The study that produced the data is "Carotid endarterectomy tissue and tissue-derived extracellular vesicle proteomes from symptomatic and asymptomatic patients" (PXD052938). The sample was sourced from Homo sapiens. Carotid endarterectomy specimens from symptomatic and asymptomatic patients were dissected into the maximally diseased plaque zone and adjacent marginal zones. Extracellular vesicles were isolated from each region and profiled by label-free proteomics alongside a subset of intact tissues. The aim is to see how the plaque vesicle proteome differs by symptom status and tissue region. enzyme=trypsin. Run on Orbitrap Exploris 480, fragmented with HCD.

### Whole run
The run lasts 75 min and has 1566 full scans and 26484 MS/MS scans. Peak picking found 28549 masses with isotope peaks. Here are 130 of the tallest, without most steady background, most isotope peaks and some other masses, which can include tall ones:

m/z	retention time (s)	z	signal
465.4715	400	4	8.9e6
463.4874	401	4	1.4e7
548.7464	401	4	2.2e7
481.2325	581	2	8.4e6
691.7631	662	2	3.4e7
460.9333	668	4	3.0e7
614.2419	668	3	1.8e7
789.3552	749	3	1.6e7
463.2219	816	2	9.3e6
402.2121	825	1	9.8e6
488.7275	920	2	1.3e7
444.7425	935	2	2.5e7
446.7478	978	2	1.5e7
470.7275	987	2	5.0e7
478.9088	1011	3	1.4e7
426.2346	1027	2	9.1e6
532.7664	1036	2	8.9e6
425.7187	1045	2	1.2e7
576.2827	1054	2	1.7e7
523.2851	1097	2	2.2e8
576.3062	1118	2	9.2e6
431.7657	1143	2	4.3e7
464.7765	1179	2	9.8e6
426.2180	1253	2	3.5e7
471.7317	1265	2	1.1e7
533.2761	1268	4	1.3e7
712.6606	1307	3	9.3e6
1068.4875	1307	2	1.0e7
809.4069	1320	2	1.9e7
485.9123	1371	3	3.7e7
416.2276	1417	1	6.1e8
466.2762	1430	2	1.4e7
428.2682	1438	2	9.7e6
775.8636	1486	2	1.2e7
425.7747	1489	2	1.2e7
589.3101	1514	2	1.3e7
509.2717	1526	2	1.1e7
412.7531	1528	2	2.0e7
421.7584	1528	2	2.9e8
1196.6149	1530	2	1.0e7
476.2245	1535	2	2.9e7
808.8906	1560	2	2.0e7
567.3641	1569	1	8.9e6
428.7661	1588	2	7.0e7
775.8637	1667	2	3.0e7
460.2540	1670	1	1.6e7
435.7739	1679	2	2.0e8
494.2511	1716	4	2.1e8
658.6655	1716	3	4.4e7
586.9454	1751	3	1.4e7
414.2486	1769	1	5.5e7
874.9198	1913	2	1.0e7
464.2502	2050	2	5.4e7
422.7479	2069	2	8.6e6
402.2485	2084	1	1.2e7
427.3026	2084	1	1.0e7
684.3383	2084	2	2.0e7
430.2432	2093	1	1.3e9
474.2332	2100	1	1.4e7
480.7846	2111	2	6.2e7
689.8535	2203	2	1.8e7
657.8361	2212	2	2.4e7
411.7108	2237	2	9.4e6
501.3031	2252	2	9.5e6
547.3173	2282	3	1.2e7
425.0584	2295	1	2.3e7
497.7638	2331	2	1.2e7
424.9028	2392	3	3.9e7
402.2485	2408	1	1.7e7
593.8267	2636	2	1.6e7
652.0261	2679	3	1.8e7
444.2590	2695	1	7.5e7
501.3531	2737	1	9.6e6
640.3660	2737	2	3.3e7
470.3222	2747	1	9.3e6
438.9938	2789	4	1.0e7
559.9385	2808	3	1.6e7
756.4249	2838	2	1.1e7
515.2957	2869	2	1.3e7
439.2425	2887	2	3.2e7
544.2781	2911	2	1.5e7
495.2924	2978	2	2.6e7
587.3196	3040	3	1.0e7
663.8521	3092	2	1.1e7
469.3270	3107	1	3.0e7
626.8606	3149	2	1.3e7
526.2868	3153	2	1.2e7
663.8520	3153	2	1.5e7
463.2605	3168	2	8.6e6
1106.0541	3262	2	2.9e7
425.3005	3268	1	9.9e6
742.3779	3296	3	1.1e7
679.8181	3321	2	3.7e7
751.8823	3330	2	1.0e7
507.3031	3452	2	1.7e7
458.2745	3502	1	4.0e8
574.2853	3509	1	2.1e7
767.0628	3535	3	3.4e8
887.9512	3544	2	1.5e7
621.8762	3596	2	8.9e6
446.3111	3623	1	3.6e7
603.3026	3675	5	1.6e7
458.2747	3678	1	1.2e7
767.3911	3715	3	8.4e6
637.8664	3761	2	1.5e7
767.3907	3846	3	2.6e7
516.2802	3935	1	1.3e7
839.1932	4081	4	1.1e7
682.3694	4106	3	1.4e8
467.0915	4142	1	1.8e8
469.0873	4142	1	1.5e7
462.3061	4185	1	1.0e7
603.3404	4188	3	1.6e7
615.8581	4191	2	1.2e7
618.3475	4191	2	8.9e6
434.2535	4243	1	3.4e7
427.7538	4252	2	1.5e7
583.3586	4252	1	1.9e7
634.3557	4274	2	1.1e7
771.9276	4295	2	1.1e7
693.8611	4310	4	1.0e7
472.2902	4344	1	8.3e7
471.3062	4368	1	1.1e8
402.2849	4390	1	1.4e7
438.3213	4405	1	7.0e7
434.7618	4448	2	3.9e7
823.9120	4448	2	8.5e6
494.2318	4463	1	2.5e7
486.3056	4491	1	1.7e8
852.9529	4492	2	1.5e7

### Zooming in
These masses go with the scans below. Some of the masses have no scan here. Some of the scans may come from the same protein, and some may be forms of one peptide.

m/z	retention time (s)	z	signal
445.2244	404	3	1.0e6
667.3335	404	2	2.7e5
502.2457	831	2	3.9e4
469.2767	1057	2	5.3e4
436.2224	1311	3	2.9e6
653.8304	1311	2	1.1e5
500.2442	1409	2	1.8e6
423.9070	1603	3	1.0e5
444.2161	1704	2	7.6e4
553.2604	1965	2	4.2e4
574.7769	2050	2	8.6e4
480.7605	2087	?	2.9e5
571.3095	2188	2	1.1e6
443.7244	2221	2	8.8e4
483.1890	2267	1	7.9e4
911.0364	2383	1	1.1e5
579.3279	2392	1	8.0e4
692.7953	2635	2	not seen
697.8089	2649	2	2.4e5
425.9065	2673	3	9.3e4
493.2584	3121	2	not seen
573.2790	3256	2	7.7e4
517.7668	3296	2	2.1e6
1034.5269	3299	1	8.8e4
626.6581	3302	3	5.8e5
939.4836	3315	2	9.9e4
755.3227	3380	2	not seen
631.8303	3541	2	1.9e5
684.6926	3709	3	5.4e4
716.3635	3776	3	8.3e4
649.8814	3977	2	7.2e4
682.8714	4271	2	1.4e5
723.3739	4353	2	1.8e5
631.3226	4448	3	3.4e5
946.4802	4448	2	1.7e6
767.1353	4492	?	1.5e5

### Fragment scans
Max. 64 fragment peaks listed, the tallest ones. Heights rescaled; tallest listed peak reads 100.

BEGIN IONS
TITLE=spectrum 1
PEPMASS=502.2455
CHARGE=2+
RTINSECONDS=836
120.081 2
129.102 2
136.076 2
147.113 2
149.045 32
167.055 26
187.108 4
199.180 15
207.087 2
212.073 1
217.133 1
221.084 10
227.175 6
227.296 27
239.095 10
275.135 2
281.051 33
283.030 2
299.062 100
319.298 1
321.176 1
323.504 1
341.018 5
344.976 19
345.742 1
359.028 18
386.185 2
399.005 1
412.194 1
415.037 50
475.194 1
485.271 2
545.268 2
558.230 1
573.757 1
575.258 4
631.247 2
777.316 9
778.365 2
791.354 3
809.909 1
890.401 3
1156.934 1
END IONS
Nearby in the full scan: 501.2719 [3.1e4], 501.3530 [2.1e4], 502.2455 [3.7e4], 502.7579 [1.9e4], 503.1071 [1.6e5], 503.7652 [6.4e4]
What each peak is: 275.135 [y2 +QQ], 412.194 [y3 +H], 575.258 [y4 +Y], 777.316 [y6 +SD], 890.401 [y7 +I], 227.175 [b2 +II], 558.230 [y4-NH3], 199.180 [a2], 136.076 [Imm-Y]
Top hit: IISDYHQQ - 80%
From: Apolipoprotein B-100 (APOB, P04114), if the peptide is right

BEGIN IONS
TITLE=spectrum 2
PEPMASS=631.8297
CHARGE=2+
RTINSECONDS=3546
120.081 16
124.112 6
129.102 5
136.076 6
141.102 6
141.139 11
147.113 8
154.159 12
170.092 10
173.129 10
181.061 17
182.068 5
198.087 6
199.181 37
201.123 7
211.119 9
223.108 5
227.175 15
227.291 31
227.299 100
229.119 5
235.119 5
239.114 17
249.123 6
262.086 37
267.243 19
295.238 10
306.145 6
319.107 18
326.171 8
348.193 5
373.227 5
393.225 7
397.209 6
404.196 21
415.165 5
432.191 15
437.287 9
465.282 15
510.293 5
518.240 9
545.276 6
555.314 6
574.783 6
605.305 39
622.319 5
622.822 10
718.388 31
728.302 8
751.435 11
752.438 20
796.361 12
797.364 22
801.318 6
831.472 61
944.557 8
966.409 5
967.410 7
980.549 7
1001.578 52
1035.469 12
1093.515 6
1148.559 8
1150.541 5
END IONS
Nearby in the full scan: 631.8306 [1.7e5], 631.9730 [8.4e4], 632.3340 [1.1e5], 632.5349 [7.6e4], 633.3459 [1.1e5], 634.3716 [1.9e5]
What each peak is: 393.225 [y3 +FAR], 605.305 [y5 +PD], 718.388 [y6 +I], 831.472 [y7 +I], 944.557 [y8 +I], 1001.578 [y9 +G], 262.086 [b2 +NM(+15.99)], 319.107 [b3 +G], 432.191 [b4 +I], 545.276 [b5 +I], 198.087 [b2-CH4SO], 415.165 [b4-NH3], 404.196 [a4], 622.822 [p-H2O 2+], 326.171 [IPD internal], 120.081 [Imm-F]
Top hit: NM(+15.99)GIIIPDFAR - 99%
From: Apolipoprotein B-100 (APOB, P04114)

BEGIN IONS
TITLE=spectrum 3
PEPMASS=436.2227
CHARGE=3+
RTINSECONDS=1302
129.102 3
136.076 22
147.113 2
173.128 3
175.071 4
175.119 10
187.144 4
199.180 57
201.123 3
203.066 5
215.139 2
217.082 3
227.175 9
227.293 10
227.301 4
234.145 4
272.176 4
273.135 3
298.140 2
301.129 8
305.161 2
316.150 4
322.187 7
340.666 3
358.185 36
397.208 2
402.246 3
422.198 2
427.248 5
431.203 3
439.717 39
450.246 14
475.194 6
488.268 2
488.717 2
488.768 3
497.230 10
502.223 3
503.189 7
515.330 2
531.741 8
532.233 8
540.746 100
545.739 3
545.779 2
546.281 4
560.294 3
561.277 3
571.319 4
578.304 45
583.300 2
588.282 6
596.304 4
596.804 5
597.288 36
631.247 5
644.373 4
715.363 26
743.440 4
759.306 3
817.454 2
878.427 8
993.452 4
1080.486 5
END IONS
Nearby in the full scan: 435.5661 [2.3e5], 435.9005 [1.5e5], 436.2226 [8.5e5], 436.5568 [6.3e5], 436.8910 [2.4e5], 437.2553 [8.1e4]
What each peak is: 175.119 [y1 +R], 322.187 [y2 +F], 450.246 [y3 +Q], 578.304 [y4 +Q], 715.363 [y5 +H], 358.185 [y5 2+], 878.427 [y6 +Y], 439.717 [y6 2+], 993.452 [y7 +D], 497.230 [y7 2+], 1080.486 [y8 +S], 540.746 [y8 2+], 597.288 [y9 2+ +I], 227.175 [b2 +II], 305.161 [y2-NH3], 560.294 [y4-H2O], 561.277 [y4-NH3], 431.203 [y6-NH3 2+], 488.717 [y7-NH3 2+], 531.741 [y8-H2O 2+], 532.233 [y8-NH3 2+], 588.282 [y9-H2O 2+], 199.180 [a2], 173.128 [IS-CO internal], 175.071 [SD-CO internal], 201.123 [IS internal], 203.066 [SD internal], 273.135 [YH-CO internal], 298.140 [ISD-H2O internal], 301.129 [YH internal], 316.150 [ISD internal], 503.189 [SDYH internal], 136.076 [Imm-Y]
Top hit: IISDYHQQFR - 99%
From: Apolipoprotein B-100 (APOB, P04114)

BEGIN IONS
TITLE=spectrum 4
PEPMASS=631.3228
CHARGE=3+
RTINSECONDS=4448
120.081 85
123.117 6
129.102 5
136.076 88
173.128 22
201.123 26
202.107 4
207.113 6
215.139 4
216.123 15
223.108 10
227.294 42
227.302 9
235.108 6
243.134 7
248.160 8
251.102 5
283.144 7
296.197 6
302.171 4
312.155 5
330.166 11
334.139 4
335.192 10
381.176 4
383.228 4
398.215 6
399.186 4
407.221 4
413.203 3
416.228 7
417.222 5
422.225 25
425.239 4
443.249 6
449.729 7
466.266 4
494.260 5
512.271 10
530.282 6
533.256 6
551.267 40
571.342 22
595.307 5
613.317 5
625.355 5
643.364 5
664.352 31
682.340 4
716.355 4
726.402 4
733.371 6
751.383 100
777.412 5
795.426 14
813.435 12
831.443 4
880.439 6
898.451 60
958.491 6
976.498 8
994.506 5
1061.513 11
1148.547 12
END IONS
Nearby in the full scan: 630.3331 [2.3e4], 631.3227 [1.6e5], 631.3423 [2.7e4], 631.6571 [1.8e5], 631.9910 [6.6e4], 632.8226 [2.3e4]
What each peak is: 248.160 [y2 +TK], 335.192 [y3 +S], 422.225 [y4 +S], 551.267 [y5 +E], 664.352 [y6 +I], 751.383 [y7 +S], 898.451 [y8 +F], 449.729 [y8 2+], 1061.513 [y9 +Y], 1148.547 [y10 +S], 201.123 [b2 +LS], 443.249 [b4 +LE], 530.282 [b5 +S], 643.364 [b6 +L], 831.443 [b8 +TS], 994.506 [b9 +Y], 129.102 [y1-H2O], 533.256 [y5-H2O], 733.371 [y7-H2O], 880.439 [y8-H2O], 716.355 [y13-H2O 2+], 296.197 [b3-H2O], 425.239 [b4-H2O], 512.271 [b5-H2O], 625.355 [b6-H2O], 726.402 [b7-H2O], 813.435 [b8-H2O], 976.498 [b9-H2O], 173.128 [a2], 207.113 [FS-CO internal], 215.139 [LT internal], 223.108 [SY-CO internal], 235.108 [FS internal], 243.134 [LE internal], 251.102 [SY internal], 302.171 [SLT internal], 312.155 [SLE-H2O internal], 330.166 [SLE internal], 120.081 [Imm-F], 136.076 [Imm-Y]
Top hit: LSLESLTSYFSIESSTK - 99%
From: Apolipoprotein B-100 (APOB, P04114)

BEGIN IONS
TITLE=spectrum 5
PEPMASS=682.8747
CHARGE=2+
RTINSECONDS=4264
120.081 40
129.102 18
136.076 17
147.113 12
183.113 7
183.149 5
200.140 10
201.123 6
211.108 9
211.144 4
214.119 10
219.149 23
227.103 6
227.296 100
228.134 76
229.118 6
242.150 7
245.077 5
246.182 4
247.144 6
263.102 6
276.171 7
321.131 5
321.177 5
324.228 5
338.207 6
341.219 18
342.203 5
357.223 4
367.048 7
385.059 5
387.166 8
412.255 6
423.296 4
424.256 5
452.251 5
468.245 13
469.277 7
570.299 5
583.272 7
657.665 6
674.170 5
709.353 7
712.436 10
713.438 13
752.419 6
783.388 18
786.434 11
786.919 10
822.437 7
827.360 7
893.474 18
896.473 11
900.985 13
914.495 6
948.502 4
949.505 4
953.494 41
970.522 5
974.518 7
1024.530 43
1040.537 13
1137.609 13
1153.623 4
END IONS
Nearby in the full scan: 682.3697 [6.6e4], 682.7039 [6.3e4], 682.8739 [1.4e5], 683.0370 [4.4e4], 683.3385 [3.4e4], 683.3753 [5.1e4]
What each peak is: 147.113 [y1 +K], 321.177 [y3 +SS], 468.245 [y4 +F], 583.272 [y5 +D], 783.388 [y7 +SL], 896.473 [y8 +L], 953.494 [y9 +G], 1024.530 [y10 +A], 1137.609 [y11 +I], 228.134 [b2 +LN], 341.219 [b3 +I], 412.255 [b4 +A], 469.277 [b5 +G], 129.102 [y1-H2O], 211.108 [b2-NH3], 452.251 [b5-NH3], 200.140 [a2], 183.113 [LS-H2O internal], 201.123 [LS internal], 229.118 [LD internal], 242.150 [IAG internal], 263.102 [DF internal], 120.081 [Imm-F]
Top hit: LNIAGLSLDFSSK - 99%
From: Apolipoprotein B-100 (APOB, P04114)

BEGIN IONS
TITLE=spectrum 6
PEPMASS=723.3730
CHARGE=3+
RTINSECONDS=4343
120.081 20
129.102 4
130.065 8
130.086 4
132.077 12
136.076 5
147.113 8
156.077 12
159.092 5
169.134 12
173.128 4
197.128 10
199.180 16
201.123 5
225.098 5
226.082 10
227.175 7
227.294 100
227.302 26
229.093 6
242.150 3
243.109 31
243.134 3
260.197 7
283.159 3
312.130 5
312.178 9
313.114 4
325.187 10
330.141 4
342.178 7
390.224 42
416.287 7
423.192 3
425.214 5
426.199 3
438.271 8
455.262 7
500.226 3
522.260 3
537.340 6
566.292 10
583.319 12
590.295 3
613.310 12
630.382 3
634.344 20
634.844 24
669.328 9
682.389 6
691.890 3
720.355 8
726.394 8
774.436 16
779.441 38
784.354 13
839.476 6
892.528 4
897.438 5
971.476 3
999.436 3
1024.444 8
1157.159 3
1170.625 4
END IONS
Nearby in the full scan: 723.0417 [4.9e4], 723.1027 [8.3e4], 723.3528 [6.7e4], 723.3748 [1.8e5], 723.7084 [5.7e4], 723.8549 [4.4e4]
What each peak is: 147.113 [y1 +K], 423.192 [y3 +EM(+15.99)], 522.260 [y4 +V], 669.328 [y5 +F], 784.354 [y6 +D], 897.438 [y7 +I], 971.476 [y16 2+], 227.175 [b2 +IL], 726.394 [b6], 839.476 [b7 +I], 1170.625 [b10 +PSF], 129.102 [y1-H2O], 130.086 [y1-NH3], 720.355 [y6-CH4SO], 199.180 [a2], 120.081 [Imm-F]
Top hit: ILNTFHIPSFTIDFVEM(+15.99)K - 98%
From: Apolipoprotein B-100 (APOB, P04114)

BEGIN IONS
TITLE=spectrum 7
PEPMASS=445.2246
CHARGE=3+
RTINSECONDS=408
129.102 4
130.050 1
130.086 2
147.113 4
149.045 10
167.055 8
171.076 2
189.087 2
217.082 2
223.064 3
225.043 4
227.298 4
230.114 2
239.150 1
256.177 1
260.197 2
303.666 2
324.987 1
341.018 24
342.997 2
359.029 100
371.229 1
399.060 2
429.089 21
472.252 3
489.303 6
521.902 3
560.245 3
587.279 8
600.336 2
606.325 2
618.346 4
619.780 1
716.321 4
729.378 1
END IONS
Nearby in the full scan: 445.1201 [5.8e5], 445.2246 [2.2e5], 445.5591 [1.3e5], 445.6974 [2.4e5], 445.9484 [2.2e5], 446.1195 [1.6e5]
What each peak is: 147.113 [y1 +K], 260.197 [y2 +I], 489.303 [y4 +TQ], 618.346 [y5 +E], 256.177 [b2 +VR], 472.252 [b4 +ES], 587.279 [b5 +D], 716.321 [b6 +E], 129.102 [y1-H2O], 130.086 [y1-NH3], 371.229 [y3-NH3], 600.336 [y5-H2O], 729.378 [y6-H2O], 239.150 [b2-NH3]
Top hit: VRESDEETQIK - 99%
From: Apolipoprotein B-100 (APOB, P04114)

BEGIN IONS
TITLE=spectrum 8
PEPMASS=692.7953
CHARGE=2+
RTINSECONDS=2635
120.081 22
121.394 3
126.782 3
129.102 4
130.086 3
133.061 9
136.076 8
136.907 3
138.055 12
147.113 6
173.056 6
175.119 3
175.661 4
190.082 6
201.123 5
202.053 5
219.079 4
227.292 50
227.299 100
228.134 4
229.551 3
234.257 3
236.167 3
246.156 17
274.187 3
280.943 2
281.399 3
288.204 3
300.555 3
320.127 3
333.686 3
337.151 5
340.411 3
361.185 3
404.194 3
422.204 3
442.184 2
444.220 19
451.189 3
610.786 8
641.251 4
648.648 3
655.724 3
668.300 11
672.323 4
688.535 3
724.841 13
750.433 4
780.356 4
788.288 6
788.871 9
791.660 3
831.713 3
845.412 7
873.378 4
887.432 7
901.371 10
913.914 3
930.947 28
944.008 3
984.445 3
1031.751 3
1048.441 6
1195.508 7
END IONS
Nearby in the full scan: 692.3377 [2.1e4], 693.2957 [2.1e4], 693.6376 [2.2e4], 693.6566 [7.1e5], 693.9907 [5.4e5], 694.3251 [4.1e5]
What each peak is: 133.061 [y1 +N], 190.082 [y2 +G], 337.151 [y3 +F], 873.378 [y7], 641.251 [b6], 788.288 [b7 +M(+15.99)], 901.371 [b8 +L], 451.189 [b8 2+], 1048.441 [b9 +F], 1195.508 [b10 +F], 173.056 [y2-NH3], 320.127 [y3-NH3], 442.184 [b8-H2O 2+], 984.445 [b9-CH4SO], 120.081 [Imm-F]
Top hit: TEHGSEM(+15.99)LFFGN - 99%
From: Apolipoprotein B-100 (APOB, P04114)

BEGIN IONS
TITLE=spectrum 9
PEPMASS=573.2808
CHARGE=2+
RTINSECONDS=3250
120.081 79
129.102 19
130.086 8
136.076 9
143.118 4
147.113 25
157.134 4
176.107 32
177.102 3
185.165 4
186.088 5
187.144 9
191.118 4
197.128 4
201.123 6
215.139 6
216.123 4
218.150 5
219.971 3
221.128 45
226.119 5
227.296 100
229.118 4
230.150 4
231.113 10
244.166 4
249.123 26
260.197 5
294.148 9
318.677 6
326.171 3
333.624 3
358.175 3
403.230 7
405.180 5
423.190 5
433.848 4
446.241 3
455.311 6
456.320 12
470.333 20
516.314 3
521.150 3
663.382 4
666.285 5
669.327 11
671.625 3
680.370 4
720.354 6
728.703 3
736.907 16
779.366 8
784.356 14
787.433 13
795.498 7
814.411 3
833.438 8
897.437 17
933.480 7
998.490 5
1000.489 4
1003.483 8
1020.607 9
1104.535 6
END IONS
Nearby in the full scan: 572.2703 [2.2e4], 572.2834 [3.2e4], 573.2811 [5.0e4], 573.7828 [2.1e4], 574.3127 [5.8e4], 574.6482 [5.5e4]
Compared with scan 6, this peptide measures about 1022.55 Da lighter. The peaks in common include scan 6's y1, y3, y5, y6 and y7.
What each peak is: 147.113 [y1 +K], 294.148 [y2 +M(+15.99)], 423.190 [y3 +E], 669.327 [y5 +FV], 784.356 [y6 +D], 897.437 [y7 +I], 998.490 [y8 +T], 249.123 [b2 +FT], 129.102 [y1-H2O], 130.086 [y1-NH3], 230.150 [y2-CH4SO], 405.180 [y3-H2O], 720.354 [y6-CH4SO], 833.438 [y7-CH4SO], 231.113 [b2-H2O], 221.128 [a2], 120.081 [Imm-F]
Top hit: FTIDFVEM(+15.99)K - 99%
From: Apolipoprotein B-100 (APOB, P04114)

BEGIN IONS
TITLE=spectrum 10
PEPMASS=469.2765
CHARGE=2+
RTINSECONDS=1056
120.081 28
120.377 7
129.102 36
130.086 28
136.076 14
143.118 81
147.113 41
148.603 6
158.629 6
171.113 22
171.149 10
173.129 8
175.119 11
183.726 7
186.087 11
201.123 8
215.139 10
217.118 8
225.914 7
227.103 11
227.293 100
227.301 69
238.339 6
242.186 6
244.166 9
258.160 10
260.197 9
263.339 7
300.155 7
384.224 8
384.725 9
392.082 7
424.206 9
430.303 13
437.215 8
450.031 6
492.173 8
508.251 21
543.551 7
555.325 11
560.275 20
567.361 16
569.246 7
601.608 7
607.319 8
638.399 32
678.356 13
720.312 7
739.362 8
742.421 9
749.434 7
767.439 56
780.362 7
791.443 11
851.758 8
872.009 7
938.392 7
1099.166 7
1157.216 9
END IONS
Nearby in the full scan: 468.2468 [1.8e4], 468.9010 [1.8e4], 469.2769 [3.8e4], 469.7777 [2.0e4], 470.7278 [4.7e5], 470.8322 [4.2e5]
What each peak is: 147.113 [y1 +K], 260.197 [y2 +L], 430.303 [y4 +VA], 567.361 [y5 +H], 638.399 [y6 +A], 767.439 [y7 +E], 384.224 [y7 2+], 171.113 [b2 +GL], 300.155 [b3 +E], 508.251 [b5 +AH], 607.319 [b6 +V], 678.356 [b7 +A], 791.443 [b8 +L], 129.102 [y1-H2O], 130.086 [y1-NH3], 242.186 [y2-H2O], 749.434 [y7-H2O], 143.118 [a2], 437.215 [EAHV internal]
Top hit: GLEAHVALK - 99%
From: Apolipoprotein B-100 (APOB, P04114)

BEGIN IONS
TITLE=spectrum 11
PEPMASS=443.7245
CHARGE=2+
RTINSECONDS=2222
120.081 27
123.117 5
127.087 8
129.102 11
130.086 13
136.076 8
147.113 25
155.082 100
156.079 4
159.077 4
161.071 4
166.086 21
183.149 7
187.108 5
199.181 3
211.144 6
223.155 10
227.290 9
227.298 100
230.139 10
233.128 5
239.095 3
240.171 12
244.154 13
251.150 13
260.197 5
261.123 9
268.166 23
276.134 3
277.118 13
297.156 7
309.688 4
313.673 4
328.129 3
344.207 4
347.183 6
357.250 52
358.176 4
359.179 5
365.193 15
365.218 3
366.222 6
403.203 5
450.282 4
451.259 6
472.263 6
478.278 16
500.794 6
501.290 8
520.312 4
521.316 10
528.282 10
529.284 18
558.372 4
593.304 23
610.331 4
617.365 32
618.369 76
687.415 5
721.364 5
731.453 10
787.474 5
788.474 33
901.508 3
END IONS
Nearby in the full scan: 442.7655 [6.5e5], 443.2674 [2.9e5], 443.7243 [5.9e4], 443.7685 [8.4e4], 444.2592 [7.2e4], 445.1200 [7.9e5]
What each peak is: 166.086 [y1 +F], 251.150 [b2 +HI], 365.193 [b3 +N], 478.278 [b4 +I], 593.304 [b5 +D], 297.156 [b5 2+], 721.364 [b6 +Q], 276.134 [y2-H2O], 277.118 [y2-NH3], 347.183 [b3-H2O], 223.155 [a2], 450.282 [a4], 120.081 [Imm-F]
Top hit: HINIDQF - 95%
From: Apolipoprotein B-100 (APOB, P04114)

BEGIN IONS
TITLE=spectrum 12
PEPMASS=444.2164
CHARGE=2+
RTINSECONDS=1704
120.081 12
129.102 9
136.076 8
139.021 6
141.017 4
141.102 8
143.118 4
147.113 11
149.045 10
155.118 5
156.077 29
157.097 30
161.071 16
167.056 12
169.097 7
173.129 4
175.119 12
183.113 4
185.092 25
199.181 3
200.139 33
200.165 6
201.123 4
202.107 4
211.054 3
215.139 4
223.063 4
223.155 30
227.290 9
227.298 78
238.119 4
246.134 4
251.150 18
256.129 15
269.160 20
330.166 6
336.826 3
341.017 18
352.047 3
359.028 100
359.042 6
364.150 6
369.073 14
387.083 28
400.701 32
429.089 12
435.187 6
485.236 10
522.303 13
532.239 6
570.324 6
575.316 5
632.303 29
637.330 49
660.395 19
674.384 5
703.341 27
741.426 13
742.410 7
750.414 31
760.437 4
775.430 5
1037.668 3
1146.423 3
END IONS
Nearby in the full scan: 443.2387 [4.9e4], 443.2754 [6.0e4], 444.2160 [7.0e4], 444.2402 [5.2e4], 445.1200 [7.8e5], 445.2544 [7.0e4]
What each peak is: 156.077 [y1 +H], 269.160 [y2 +L], 485.236 [y4 +TD], 632.303 [y5 +F], 703.341 [y6 +A], 400.701 [y7 2+ +P], 185.092 [b2 +SP], 256.129 [b3 +A], 251.150 [y2-H2O], 238.119 [b3-H2O], 157.097 [a2], 330.166 [TDL internal], 364.150 [FTD internal], 435.187 [AFTD internal], 532.239 [PAFTD internal], 120.081 [Imm-F]
Top hit: SPAFTDLH - 99%
From: Apolipoprotein B-100 (APOB, P04114)

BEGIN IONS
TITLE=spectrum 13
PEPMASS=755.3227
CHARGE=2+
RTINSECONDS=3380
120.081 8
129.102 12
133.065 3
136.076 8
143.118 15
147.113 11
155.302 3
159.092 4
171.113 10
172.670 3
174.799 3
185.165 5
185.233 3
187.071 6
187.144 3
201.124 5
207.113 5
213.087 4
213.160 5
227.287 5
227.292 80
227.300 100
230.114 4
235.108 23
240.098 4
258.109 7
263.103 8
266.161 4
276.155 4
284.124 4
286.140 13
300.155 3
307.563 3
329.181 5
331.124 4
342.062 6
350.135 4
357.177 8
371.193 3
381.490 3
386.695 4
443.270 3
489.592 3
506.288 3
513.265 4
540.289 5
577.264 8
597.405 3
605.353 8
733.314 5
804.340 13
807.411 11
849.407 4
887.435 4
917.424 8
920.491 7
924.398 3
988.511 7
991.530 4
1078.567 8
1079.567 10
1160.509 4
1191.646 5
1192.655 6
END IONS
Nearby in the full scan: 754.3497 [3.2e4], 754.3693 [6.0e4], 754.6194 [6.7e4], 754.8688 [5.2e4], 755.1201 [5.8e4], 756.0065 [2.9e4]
What each peak is: 147.113 [y1 +K], 276.155 [y2 +E], 804.340 [y6], 917.424 [y7 +L], 1160.509 [y9 +DQ], 263.103 [b2 +DF], 350.135 [b3 +S], 129.102 [y1-H2O], 235.108 [a2], 120.081 [Imm-F], 136.076 [Imm-Y]
Top hit: DFSDQLSDYYEK - 80%
From: Apolipoprotein B-100 (APOB, P04114), if the peptide is right

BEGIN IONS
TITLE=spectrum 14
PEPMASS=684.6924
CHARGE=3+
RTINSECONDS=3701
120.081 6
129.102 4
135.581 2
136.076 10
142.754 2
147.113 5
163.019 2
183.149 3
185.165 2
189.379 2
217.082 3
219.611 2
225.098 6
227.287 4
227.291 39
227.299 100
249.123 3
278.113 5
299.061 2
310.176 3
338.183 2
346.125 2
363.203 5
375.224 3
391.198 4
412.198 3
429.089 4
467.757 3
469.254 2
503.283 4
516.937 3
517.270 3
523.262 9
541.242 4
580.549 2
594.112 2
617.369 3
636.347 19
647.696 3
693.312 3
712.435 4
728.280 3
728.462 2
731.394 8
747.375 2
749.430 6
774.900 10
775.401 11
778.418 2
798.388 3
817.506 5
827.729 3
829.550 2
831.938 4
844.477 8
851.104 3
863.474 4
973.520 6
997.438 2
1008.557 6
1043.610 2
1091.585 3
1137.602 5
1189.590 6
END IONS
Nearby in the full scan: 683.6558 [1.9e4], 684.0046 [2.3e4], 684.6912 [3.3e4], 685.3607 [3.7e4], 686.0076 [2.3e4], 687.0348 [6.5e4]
What each peak is: 147.113 [y1 +K], 375.224 [y3 +DL], 503.283 [y4 +Q], 731.394 [y6 +DI], 844.477 [y7 +L], 973.520 [y8 +E], 1189.590 [y10 +SE], 225.098 [b2 +SH], 338.183 [b3 +I], 523.262 [b5 +AN], 636.347 [b6 +I], 749.430 [b7 +L], 863.474 [b8 +N], 775.401 [b14 2+], 129.102 [y1-H2O], 346.125 [SEE internal]
Top hit: SHIANILNSEELDIQDLK - 99%
From: Apolipoprotein B-100 (APOB, P04114)

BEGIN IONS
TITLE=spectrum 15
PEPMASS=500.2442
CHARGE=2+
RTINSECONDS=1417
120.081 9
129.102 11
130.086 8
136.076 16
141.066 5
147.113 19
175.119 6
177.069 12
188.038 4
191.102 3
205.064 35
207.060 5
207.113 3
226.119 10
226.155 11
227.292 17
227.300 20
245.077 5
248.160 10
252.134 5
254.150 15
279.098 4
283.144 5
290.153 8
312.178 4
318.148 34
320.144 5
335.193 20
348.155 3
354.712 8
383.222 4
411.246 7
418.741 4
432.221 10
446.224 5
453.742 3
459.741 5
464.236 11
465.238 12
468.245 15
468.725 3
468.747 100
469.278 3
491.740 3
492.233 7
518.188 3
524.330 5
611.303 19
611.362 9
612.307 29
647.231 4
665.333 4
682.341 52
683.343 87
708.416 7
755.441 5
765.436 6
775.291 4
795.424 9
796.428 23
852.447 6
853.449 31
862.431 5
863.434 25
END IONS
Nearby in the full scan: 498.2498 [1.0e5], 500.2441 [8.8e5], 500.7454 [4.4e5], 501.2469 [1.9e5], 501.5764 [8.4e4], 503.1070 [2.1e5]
What each peak is: 147.113 [y1 +K], 248.160 [y2 +T], 335.193 [y3 +S], 464.236 [y4 +E], 611.303 [y5 +F], 682.341 [y6 +A], 795.424 [y7 +L], 852.447 [y8 +G], 205.064 [b2 +M(+15.99)G], 318.148 [b3 +L], 129.102 [y1-H2O], 130.086 [y1-NH3], 446.224 [y4-H2O], 141.066 [b2-CH4SO], 254.150 [b3-CH4SO], 177.069 [a2], 290.153 [a3], 468.245 [p-CH4SO 2+], 348.155 [AFE internal], 120.081 [Imm-F]
Top hit: M(+15.99)GLAFESTK - 99%
From: Apolipoprotein B-100 (APOB, P04114)
Likely interfering peptide: QEYDEAGPSIVHR [z=3] - 175.119 [y1], 312.178 [y2], 411.246 [y3], 524.330 [y4], 611.362 [y5], 708.416 [y6], 765.436 [y7]

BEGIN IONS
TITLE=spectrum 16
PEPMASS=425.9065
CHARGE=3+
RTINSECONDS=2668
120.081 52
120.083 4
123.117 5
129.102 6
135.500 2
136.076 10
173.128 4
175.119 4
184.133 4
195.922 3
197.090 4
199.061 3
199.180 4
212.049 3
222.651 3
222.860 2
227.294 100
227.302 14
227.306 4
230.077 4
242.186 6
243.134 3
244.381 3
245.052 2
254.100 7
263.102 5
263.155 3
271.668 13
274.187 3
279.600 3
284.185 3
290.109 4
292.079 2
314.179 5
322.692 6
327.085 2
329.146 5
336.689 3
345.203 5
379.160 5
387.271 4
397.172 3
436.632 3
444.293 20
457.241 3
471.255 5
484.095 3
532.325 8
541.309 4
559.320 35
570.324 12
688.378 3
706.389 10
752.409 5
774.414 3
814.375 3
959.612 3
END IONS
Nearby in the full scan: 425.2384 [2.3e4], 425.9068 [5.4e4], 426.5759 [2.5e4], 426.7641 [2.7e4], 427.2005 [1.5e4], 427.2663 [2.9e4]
What each peak is: 175.119 [y1 +R], 274.187 [y2 +V], 387.271 [y3 +L], 444.293 [y4 +G], 222.651 [y4 2+], 559.320 [y5 +D], 706.389 [y6 +F], 242.186 [b2 +LK], 471.255 [b4 +DN], 570.324 [b5 +V], 541.309 [y5-H2O], 688.378 [y6-H2O], 329.146 [DNV internal], 457.241 [KDNV internal], 120.081 [Imm-F]
Top hit: LKDNVFDGLVR - 99%
From: Apolipoprotein B-100 (APOB, P04114)

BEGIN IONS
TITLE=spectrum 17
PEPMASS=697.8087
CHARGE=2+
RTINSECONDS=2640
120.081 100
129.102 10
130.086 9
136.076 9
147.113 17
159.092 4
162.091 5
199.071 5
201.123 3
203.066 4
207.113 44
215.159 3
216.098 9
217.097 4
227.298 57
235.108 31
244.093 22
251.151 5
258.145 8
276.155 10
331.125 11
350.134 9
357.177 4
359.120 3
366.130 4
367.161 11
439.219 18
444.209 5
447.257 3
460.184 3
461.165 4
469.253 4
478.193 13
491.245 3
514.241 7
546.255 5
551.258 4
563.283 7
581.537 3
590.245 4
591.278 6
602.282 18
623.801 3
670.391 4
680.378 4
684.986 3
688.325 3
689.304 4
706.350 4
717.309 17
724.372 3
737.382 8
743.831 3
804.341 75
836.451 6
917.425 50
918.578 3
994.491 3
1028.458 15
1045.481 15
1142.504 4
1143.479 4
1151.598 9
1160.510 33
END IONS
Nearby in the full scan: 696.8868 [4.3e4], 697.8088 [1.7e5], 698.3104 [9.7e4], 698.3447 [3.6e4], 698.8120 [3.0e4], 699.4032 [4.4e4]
What each peak is: 147.113 [y1 +K], 276.155 [y2 +E], 439.219 [y3 +Y], 602.282 [y4 +Y], 717.309 [y5 +D], 804.341 [y6 +S], 917.425 [y7 +L], 1045.481 [y8 +Q], 1160.510 [y9 +D], 235.108 [b2 +FS], 350.134 [b3 +D], 478.193 [b4 +Q], 591.278 [b5 +L], 129.102 [y1-H2O], 130.086 [y1-NH3], 258.145 [y2-H2O], 1028.458 [y8-NH3], 514.241 [y8-H2O 2+], 1142.504 [y9-H2O], 1143.479 [y9-NH3], 217.097 [b2-H2O], 460.184 [b4-H2O], 461.165 [b4-NH3], 207.113 [a2], 563.283 [a5], 201.123 [LS internal], 203.066 [SD internal], 216.098 [DQ-CO internal], 244.093 [DQ internal], 331.125 [SDQ internal], 357.177 [DQL internal], 366.130 [SDY internal], 444.209 [SDQL internal], 120.081 [Imm-F], 136.076 [Imm-Y]
Top hit: FSDQLSDYYEK - 99%
From: Apolipoprotein B-100 (APOB, P04114)

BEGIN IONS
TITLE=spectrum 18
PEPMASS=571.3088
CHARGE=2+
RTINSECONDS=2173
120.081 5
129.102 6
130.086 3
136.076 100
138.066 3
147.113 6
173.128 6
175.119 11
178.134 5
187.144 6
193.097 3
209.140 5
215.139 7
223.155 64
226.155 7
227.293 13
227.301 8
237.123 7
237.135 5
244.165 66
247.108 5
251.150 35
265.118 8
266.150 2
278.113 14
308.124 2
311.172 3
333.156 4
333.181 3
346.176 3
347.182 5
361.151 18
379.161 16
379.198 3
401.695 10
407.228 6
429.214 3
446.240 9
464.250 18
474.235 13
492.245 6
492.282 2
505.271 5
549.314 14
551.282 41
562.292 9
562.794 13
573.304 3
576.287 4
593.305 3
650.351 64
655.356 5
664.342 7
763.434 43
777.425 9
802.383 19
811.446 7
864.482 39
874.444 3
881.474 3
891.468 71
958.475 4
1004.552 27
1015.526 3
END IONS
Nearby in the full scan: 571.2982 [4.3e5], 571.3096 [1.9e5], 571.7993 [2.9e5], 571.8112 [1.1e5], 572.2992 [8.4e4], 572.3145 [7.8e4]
What each peak is: 175.119 [y1 +R], 549.314 [y4 +QFV], 664.342 [y5 +D], 777.425 [y6 +I], 891.468 [y7 +N], 446.240 [y7 2+], 1004.552 [y8 +I], 251.150 [b2 +HI], 593.305 [b5 +NID], 874.444 [y7-NH3], 347.182 [b3-H2O], 223.155 [a2], 562.794 [p-NH3 2+], 120.081 [Imm-F]
Top hit: HINIDQFVR - 99%
From: Apolipoprotein B-100 (APOB, P04114)

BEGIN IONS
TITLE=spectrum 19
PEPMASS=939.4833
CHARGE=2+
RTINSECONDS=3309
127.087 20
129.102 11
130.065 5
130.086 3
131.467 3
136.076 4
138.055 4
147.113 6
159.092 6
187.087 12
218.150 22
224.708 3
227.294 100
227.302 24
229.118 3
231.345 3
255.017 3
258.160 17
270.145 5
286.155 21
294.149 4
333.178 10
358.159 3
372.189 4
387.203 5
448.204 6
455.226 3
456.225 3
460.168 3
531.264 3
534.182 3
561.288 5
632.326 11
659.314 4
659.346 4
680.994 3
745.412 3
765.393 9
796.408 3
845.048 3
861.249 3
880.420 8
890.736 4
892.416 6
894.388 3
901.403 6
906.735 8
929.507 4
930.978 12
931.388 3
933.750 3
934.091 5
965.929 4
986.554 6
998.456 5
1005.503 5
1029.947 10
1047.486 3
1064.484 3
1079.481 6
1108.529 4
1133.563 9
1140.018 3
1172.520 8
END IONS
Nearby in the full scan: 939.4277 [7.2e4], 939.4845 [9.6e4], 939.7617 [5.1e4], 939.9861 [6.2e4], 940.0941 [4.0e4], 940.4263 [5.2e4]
What each peak is: 147.113 [y1 +K], 218.150 [y2 +A], 333.178 [y3 +D], 448.204 [y4 +D], 561.288 [y5 +L], 632.326 [y6 +A], 745.412 [y7 +I], 986.554 [y9 +IQ], 892.416 [b7], 1005.503 [b8 +I], 1133.563 [b9 +Q], 659.346 [b11 2+ +IA], 129.102 [y1-H2O], 130.086 [y1-NH3], 930.978 [p-NH3 2+], 460.168 [TEND internal], 136.076 [Imm-Y]
Top hit: YRITENDIQIALDDAK - 99%
From: Apolipoprotein B-100 (APOB, P04114)

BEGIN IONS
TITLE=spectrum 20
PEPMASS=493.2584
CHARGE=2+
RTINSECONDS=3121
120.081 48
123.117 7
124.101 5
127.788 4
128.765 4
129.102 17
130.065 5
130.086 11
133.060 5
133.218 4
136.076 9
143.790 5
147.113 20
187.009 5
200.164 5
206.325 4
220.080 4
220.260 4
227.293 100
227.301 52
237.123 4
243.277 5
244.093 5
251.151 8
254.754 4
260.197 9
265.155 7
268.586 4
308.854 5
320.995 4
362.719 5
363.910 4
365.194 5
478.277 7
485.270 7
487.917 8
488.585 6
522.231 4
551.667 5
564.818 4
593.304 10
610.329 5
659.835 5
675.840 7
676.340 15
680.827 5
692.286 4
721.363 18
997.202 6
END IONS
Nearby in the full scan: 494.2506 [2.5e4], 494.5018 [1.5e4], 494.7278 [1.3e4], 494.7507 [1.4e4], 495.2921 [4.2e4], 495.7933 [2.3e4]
Relative to scan 11, this peptide measures about 99.07 Da heavier. Shared peaks include that scan's b2, b3, b4, b5 and b6. Moved by the same mass: scan 11's y1 to 265.155 (y2 here).
What each peak is: 265.155 [y2 +FV], 251.151 [b2 +HI], 365.194 [b3 +N], 478.277 [b4 +I], 593.304 [b5 +D], 721.363 [b6 +Q], 120.081 [Imm-F]
Top hit: HINIDQFV - 65%
From: Apolipoprotein B-100 (APOB, P04114), if the peptide is right

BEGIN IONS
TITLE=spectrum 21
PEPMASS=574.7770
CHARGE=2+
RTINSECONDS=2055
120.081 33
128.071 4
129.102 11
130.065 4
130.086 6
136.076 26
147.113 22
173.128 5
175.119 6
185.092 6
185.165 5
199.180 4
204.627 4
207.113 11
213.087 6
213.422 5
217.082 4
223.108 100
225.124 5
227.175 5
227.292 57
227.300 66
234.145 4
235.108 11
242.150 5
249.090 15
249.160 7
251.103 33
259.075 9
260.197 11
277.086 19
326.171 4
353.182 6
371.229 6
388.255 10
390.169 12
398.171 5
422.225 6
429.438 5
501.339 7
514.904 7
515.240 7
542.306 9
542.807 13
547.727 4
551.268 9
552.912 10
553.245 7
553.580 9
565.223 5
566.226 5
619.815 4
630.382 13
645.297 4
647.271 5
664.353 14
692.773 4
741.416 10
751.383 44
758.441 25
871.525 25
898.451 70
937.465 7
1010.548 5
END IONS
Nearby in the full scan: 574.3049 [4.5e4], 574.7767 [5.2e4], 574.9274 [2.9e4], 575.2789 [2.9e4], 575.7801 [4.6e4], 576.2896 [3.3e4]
Against scan 4, this peptide measures about 743.41 Da lighter. The peaks in common include scan 4's y4, y5, y6, y7 and y8. Shifted by that mass: that scan's b9 to 251.103 (b2 here).
What each peak is: 147.113 [y1 +K], 422.225 [y4 +SST], 551.268 [y5 +E], 664.353 [y6 +I], 751.383 [y7 +S], 898.451 [y8 +F], 251.103 [b2 +SY], 398.171 [b3 +F], 129.102 [y1-H2O], 130.086 [y1-NH3], 223.108 [a2], 207.113 [FS-CO internal], 217.082 [ES internal], 235.108 [FS internal], 120.081 [Imm-F], 136.076 [Imm-Y]
Top hit: SYFSIESSTK - 99%
From: Apolipoprotein B-100 (APOB, P04114)

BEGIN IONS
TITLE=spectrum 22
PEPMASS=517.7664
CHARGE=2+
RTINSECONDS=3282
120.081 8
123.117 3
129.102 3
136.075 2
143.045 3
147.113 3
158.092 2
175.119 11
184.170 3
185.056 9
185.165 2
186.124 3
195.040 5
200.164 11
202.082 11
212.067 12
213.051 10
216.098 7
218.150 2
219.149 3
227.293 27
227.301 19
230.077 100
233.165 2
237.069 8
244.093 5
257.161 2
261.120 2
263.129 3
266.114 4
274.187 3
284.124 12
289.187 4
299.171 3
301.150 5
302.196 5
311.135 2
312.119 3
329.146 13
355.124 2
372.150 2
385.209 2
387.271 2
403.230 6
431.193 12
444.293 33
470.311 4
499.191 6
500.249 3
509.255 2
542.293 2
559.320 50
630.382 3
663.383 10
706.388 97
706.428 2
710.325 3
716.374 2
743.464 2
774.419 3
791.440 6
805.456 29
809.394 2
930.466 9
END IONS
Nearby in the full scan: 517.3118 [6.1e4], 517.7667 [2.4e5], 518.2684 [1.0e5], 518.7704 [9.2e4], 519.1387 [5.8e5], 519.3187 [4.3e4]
Against scan 16, the neutral mass is about 241.18 Da lighter. Recurring here: that scan's y1, y2, y3, y4, y5 and y6. Shifted by that mass: scan 16's b4 to 230.077 (b2 here), b5 to 329.146 (b3 here).
What each peak is: 175.119 [y1 +R], 274.187 [y2 +V], 387.271 [y3 +L], 444.293 [y4 +G], 559.320 [y5 +D], 706.388 [y6 +F], 805.456 [y7 +V], 403.230 [y7 2+], 230.077 [b2 +DN], 329.146 [b3 +V], 158.092 [y1-NH3], 257.161 [y2-NH3], 542.293 [y5-NH3], 212.067 [b2-H2O], 213.051 [b2-NH3], 311.135 [b3-H2O], 312.119 [b3-NH3], 202.082 [a2], 301.150 [a3], 509.255 [p-NH3 2+], 385.209 [DGLV internal], 120.081 [Imm-F]
Top hit: DNVFDGLVR - 99%
From: Apolipoprotein B-100 (APOB, P04114)
Likely interfering peptide: HEVTGWVLVSPLSK [z=3] - 147.113 [y1], 630.382 [y6], 710.325 [b6], 743.464 [y7], 809.394 [b7]

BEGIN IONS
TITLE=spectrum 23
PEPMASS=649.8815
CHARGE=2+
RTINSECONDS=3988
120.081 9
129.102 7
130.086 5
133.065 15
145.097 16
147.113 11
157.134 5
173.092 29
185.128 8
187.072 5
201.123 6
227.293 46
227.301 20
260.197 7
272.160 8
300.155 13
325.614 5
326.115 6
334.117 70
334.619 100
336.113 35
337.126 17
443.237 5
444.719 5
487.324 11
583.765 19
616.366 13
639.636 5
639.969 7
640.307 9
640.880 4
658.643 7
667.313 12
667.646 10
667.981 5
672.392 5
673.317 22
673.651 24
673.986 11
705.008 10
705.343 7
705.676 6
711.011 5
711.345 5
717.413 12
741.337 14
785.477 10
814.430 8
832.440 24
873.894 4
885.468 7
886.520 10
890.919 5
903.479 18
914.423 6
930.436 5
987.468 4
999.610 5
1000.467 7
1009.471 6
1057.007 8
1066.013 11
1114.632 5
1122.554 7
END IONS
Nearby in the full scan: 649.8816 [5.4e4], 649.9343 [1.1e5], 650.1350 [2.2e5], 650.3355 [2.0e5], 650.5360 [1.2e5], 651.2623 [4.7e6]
What each peak is: 147.113 [y1 +K], 260.197 [y2 +I], 672.392 [y6], 785.477 [y7 +L], 886.520 [y8 +T], 999.610 [y9 +L], 1114.632 [y10 +D], 185.128 [b2 +LA], 300.155 [b3 +D], 129.102 [y1-H2O], 130.086 [y1-NH3], 157.134 [a2], 272.160 [a3], 640.880 [p-H2O 2+]
Top hit: LADLTLLDSPIK - 90%
From: Apolipoprotein B-100 (APOB, P04114)

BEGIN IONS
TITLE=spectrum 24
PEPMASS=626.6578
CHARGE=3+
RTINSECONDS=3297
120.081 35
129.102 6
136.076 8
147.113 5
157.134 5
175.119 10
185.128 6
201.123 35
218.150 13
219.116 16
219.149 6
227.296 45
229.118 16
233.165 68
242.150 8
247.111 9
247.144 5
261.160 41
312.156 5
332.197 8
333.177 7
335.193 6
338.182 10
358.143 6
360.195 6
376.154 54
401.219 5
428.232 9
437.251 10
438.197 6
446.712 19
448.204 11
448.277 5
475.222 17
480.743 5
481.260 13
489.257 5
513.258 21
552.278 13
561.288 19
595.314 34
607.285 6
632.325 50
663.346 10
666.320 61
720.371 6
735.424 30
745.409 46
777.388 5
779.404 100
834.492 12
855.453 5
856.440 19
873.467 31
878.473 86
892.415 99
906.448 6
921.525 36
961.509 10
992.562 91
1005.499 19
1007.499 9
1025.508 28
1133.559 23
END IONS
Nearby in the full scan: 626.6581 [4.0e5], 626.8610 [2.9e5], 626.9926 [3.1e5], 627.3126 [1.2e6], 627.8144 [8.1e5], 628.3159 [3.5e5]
Same neutral mass as scan 19, at another charge and at about the same time. The peaks in common include that scan's b9, y1, y2, y3, y4, y5, y6 and y7.
What each peak is: 147.113 [y1 +K], 218.150 [y2 +A], 333.177 [y3 +D], 448.204 [y4 +D], 561.288 [y5 +L], 632.325 [y6 +A], 745.409 [y7 +I], 873.467 [y8 +Q], 663.346 [b5], 777.388 [b6 +N], 892.415 [b7 +D], 446.712 [b7 2+], 1005.499 [b8 +I], 1133.559 [b9 +Q], 129.102 [y1-H2O], 201.123 [y2-NH3], 855.453 [y8-H2O], 856.440 [y8-NH3], 428.232 [y8-H2O 2+], 438.197 [b7-NH3 2+], 136.076 [Imm-Y]
Top hit: YRITENDIQIALDDAK - 99%
From: Apolipoprotein B-100 (APOB, P04114)
Likely interfering peptide: FVTWIEGVM(+15.99)R [z=2] - 175.119 [y1], 247.144 [b2], 607.285 [y5], 720.371 [y6], 906.448 [y7], 1007.499 [y8]

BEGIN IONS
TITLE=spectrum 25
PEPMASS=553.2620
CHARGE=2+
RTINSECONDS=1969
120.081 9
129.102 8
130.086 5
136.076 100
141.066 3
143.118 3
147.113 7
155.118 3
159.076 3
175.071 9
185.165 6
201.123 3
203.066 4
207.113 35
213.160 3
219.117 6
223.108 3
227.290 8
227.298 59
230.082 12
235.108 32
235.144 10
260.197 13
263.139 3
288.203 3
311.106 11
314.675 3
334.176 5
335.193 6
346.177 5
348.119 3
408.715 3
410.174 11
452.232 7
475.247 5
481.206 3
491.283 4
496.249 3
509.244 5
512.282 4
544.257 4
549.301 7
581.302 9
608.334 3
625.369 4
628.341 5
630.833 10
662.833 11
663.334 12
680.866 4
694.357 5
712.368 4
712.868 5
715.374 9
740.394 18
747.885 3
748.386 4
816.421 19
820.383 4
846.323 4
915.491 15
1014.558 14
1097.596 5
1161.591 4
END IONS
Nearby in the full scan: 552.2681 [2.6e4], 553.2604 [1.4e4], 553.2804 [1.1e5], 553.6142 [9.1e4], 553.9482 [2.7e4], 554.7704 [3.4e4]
What each peak is: 147.113 [y1 +K], 260.197 [y2 +L], 512.282 [y4 +HD], 625.369 [y5 +L], 740.394 [y6 +D], 452.232 [y7 2+ +Y], 203.066 [b2 +DS], 846.323 [b7], 129.102 [y1-H2O], 130.086 [y1-NH3], 608.334 [y5-NH3], 348.119 [b3-H2O], 175.071 [a2], 544.257 [p-H2O 2+], 481.206 [DLHD internal], 136.076 [Imm-Y]
Top hit: DSYDLHDLK - 99%
From: Apolipoprotein B-100 (APOB, P04114)
Likely interfering peptide: YAVYM(+15.99)VVTSHGVSTK [z=3] - 235.108 [b2], 334.176 [b3], 335.193 [y3], 491.283 [y5], 628.341 [y6], 715.374 [y7], 816.421 [y8], 915.491 [y9], 1014.558 [y10], 1161.591 [y11]

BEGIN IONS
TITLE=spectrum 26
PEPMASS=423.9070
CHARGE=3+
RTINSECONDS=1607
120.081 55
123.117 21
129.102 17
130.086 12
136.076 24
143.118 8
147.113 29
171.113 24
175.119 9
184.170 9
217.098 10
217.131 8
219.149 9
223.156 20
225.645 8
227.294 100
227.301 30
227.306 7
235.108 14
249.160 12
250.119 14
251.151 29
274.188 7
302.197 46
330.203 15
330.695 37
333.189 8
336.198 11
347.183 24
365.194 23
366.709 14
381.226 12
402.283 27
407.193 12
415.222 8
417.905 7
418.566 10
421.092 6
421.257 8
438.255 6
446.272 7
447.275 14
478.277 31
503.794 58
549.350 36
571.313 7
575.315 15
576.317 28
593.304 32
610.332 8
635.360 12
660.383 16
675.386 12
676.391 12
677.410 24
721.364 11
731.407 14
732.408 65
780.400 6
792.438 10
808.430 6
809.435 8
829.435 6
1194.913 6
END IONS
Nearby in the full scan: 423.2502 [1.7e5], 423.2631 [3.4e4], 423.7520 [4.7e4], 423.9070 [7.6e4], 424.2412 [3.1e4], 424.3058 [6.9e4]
Relative to scan 18, the neutral mass is about 128.10 Da heavier. Recurring here: that scan's b2 and b5. Moved by the same mass: scan 18's y4 to 677.410 (y5 here), y5 to 792.438 (y6 here).
What each peak is: 147.113 [y1 +K], 402.283 [y3 +VR], 549.350 [y4 +F], 677.410 [y5 +Q], 792.438 [y6 +D], 251.151 [b2 +HI], 365.194 [b3 +N], 478.277 [b4 +I], 593.304 [b5 +D], 721.364 [b6 +Q], 129.102 [y1-H2O], 130.086 [y1-NH3], 660.383 [y5-NH3], 330.695 [y5-NH3 2+], 347.183 [b3-H2O], 223.156 [a2], 417.905 [p-H2O 3+], 635.360 [p 2+], 120.081 [Imm-F]
Top hit: HINIDQFVRK - 99%
From: Apolipoprotein B-100 (APOB, P04114)

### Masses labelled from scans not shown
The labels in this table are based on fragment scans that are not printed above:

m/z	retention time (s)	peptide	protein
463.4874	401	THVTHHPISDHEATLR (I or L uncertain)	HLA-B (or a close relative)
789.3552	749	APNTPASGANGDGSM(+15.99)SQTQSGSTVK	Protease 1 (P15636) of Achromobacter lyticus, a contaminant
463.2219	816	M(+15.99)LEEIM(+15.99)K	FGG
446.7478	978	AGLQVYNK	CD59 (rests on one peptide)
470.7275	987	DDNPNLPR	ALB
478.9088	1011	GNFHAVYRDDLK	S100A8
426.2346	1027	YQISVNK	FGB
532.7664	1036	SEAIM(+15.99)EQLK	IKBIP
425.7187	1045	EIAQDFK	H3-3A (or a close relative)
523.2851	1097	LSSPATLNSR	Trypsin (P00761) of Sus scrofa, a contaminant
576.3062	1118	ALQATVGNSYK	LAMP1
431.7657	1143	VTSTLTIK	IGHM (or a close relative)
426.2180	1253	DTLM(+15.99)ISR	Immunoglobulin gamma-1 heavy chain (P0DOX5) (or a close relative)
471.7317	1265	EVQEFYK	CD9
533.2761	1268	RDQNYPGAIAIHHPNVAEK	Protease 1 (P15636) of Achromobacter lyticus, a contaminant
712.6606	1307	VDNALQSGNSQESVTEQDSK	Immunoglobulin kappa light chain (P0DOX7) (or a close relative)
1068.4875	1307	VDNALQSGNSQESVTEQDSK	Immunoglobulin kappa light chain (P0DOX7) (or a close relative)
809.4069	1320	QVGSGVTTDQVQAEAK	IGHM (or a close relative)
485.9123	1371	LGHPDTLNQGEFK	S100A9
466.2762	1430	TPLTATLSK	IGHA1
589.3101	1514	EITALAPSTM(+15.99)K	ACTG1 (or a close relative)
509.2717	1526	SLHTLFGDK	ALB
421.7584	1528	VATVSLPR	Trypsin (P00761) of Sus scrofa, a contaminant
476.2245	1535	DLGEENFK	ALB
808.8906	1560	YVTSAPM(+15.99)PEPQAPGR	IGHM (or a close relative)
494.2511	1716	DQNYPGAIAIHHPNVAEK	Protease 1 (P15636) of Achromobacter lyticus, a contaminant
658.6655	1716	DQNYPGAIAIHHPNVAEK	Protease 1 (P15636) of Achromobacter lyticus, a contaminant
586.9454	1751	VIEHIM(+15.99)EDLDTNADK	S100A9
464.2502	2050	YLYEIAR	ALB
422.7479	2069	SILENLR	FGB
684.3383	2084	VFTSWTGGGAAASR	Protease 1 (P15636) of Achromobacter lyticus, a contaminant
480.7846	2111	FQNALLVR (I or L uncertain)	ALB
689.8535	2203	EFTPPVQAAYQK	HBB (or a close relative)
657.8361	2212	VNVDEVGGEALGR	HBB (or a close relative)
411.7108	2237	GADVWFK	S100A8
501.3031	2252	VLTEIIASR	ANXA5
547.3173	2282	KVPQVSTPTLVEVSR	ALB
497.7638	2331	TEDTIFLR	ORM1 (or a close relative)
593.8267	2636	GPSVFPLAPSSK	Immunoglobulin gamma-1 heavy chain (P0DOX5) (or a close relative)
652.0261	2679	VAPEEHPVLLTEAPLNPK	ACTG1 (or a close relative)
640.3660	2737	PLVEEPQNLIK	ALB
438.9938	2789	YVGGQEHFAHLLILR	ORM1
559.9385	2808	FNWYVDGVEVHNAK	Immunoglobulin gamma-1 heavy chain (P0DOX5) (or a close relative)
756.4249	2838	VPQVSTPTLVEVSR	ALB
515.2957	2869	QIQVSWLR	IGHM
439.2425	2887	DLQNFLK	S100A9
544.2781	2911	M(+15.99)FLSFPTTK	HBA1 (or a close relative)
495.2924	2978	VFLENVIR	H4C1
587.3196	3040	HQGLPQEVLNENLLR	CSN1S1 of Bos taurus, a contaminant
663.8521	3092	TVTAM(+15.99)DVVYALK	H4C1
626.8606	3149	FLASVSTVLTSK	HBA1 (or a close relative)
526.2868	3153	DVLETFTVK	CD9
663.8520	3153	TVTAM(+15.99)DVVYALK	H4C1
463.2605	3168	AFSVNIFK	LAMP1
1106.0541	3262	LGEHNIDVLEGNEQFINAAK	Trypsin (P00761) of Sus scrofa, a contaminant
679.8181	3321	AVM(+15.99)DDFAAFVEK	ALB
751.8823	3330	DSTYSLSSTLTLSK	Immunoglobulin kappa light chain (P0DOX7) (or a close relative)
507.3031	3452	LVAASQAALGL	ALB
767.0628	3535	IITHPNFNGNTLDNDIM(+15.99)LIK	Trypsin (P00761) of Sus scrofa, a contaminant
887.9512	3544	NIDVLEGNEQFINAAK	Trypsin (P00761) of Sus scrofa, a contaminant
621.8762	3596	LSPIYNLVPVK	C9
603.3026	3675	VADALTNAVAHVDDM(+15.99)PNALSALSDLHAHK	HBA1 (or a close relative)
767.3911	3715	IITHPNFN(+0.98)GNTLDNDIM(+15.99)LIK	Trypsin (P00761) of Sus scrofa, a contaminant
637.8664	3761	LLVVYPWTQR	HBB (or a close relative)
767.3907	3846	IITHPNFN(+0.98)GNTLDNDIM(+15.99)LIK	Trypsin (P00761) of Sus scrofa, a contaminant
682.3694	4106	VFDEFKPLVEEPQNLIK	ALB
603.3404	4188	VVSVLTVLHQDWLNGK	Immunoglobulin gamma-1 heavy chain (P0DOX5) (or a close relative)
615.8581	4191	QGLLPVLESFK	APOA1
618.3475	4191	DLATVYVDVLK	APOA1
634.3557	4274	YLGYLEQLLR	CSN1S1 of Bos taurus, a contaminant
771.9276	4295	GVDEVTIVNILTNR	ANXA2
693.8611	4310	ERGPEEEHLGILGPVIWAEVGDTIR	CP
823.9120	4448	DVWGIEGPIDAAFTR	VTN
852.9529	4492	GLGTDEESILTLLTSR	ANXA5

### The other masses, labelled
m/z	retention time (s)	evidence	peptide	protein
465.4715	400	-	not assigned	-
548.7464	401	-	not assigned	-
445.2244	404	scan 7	VRESDEETQIK	APOB
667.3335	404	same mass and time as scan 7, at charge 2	VRESDEETQIK	APOB
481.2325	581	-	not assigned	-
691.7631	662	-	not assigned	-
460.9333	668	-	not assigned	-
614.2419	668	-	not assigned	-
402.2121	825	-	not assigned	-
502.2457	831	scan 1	IISDYHQQ (uncertain)	APOB, if the peptide is right
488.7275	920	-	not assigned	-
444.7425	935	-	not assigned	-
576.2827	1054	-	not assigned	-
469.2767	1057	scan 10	GLEAHVALK	APOB
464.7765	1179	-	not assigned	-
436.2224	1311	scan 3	IISDYHQQFR	APOB
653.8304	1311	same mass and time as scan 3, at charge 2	IISDYHQQFR	APOB
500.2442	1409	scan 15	M(+15.99)GLAFESTK	APOB
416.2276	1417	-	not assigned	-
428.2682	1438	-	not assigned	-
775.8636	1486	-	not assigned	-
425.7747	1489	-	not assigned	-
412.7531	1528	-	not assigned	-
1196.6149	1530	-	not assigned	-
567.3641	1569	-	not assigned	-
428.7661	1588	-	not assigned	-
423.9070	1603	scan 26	HINIDQFVRK	APOB
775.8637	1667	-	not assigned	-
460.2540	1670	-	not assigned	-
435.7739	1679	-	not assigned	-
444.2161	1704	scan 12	SPAFTDLH	APOB
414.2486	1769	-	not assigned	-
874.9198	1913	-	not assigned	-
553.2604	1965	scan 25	DSYDLHDLK	APOB
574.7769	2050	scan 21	SYFSIESSTK	APOB
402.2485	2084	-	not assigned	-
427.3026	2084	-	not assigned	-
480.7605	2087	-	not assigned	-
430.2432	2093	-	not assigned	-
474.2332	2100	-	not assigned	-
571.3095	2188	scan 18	HINIDQFVR	APOB
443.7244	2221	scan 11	HINIDQF	APOB
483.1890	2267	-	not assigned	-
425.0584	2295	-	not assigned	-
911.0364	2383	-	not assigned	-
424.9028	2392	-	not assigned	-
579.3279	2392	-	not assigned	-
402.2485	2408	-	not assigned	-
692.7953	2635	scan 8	TEHGSEM(+15.99)LFFGN	APOB
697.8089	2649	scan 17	FSDQLSDYYEK	APOB
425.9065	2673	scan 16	LKDNVFDGLVR	APOB
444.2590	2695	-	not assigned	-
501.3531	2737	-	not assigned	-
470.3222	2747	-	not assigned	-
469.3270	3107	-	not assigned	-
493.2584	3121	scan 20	HINIDQFV (uncertain)	APOB, if the peptide is right
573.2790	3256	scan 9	FTIDFVEM(+15.99)K	APOB
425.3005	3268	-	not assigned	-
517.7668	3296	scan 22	DNVFDGLVR	APOB
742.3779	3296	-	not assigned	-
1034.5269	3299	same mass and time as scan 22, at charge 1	DNVFDGLVR	APOB
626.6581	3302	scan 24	YRITENDIQIALDDAK	APOB
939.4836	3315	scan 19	YRITENDIQIALDDAK	APOB
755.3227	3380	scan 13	DFSDQLSDYYEK (uncertain)	APOB, if the peptide is right
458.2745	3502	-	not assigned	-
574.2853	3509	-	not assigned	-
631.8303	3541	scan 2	NM(+15.99)GIIIPDFAR	APOB
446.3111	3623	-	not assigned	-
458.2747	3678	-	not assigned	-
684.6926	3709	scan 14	SHIANILNSEELDIQDLK	APOB
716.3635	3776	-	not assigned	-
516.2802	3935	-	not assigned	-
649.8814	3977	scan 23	LADLTLLDSPIK	APOB
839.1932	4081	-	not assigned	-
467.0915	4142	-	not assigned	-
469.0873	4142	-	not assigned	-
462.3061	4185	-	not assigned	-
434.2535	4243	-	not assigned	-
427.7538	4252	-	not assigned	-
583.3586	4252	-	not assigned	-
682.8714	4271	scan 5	LNIAGLSLDFSSK	APOB
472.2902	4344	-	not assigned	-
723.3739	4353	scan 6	ILNTFHIPSFTIDFVEM(+15.99)K	APOB
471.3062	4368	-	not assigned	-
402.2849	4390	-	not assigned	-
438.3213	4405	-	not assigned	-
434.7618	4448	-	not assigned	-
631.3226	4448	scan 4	LSLESLTSYFSIESSTK	APOB
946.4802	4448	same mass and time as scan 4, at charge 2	LSLESLTSYFSIESSTK	APOB
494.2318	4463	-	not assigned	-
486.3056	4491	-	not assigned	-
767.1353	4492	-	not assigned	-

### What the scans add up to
- Scans 2, 3, 4, 5, 6, 7, 8, 9, 10, 11, 12, 14, 15, 16, 17, 18, 19, 21, 22, 23, 24, 25 and 26: 22 peptides of Apolipoprotein B-100 (APOB, P04114). These scans cover residues 306-314, 595-612, 886-896, 910-918, 1757-1769, 2014-2025, 2101-2110, 2149-2164, 2187-2195, 2652-2669, 2837-2848, 3481-3497, 3980-3987, 4045-4055, 4167-4177, 4487-4496 and 4502-4512 of its 4563 residues. Scans 1, 13 and 20 may belong here too.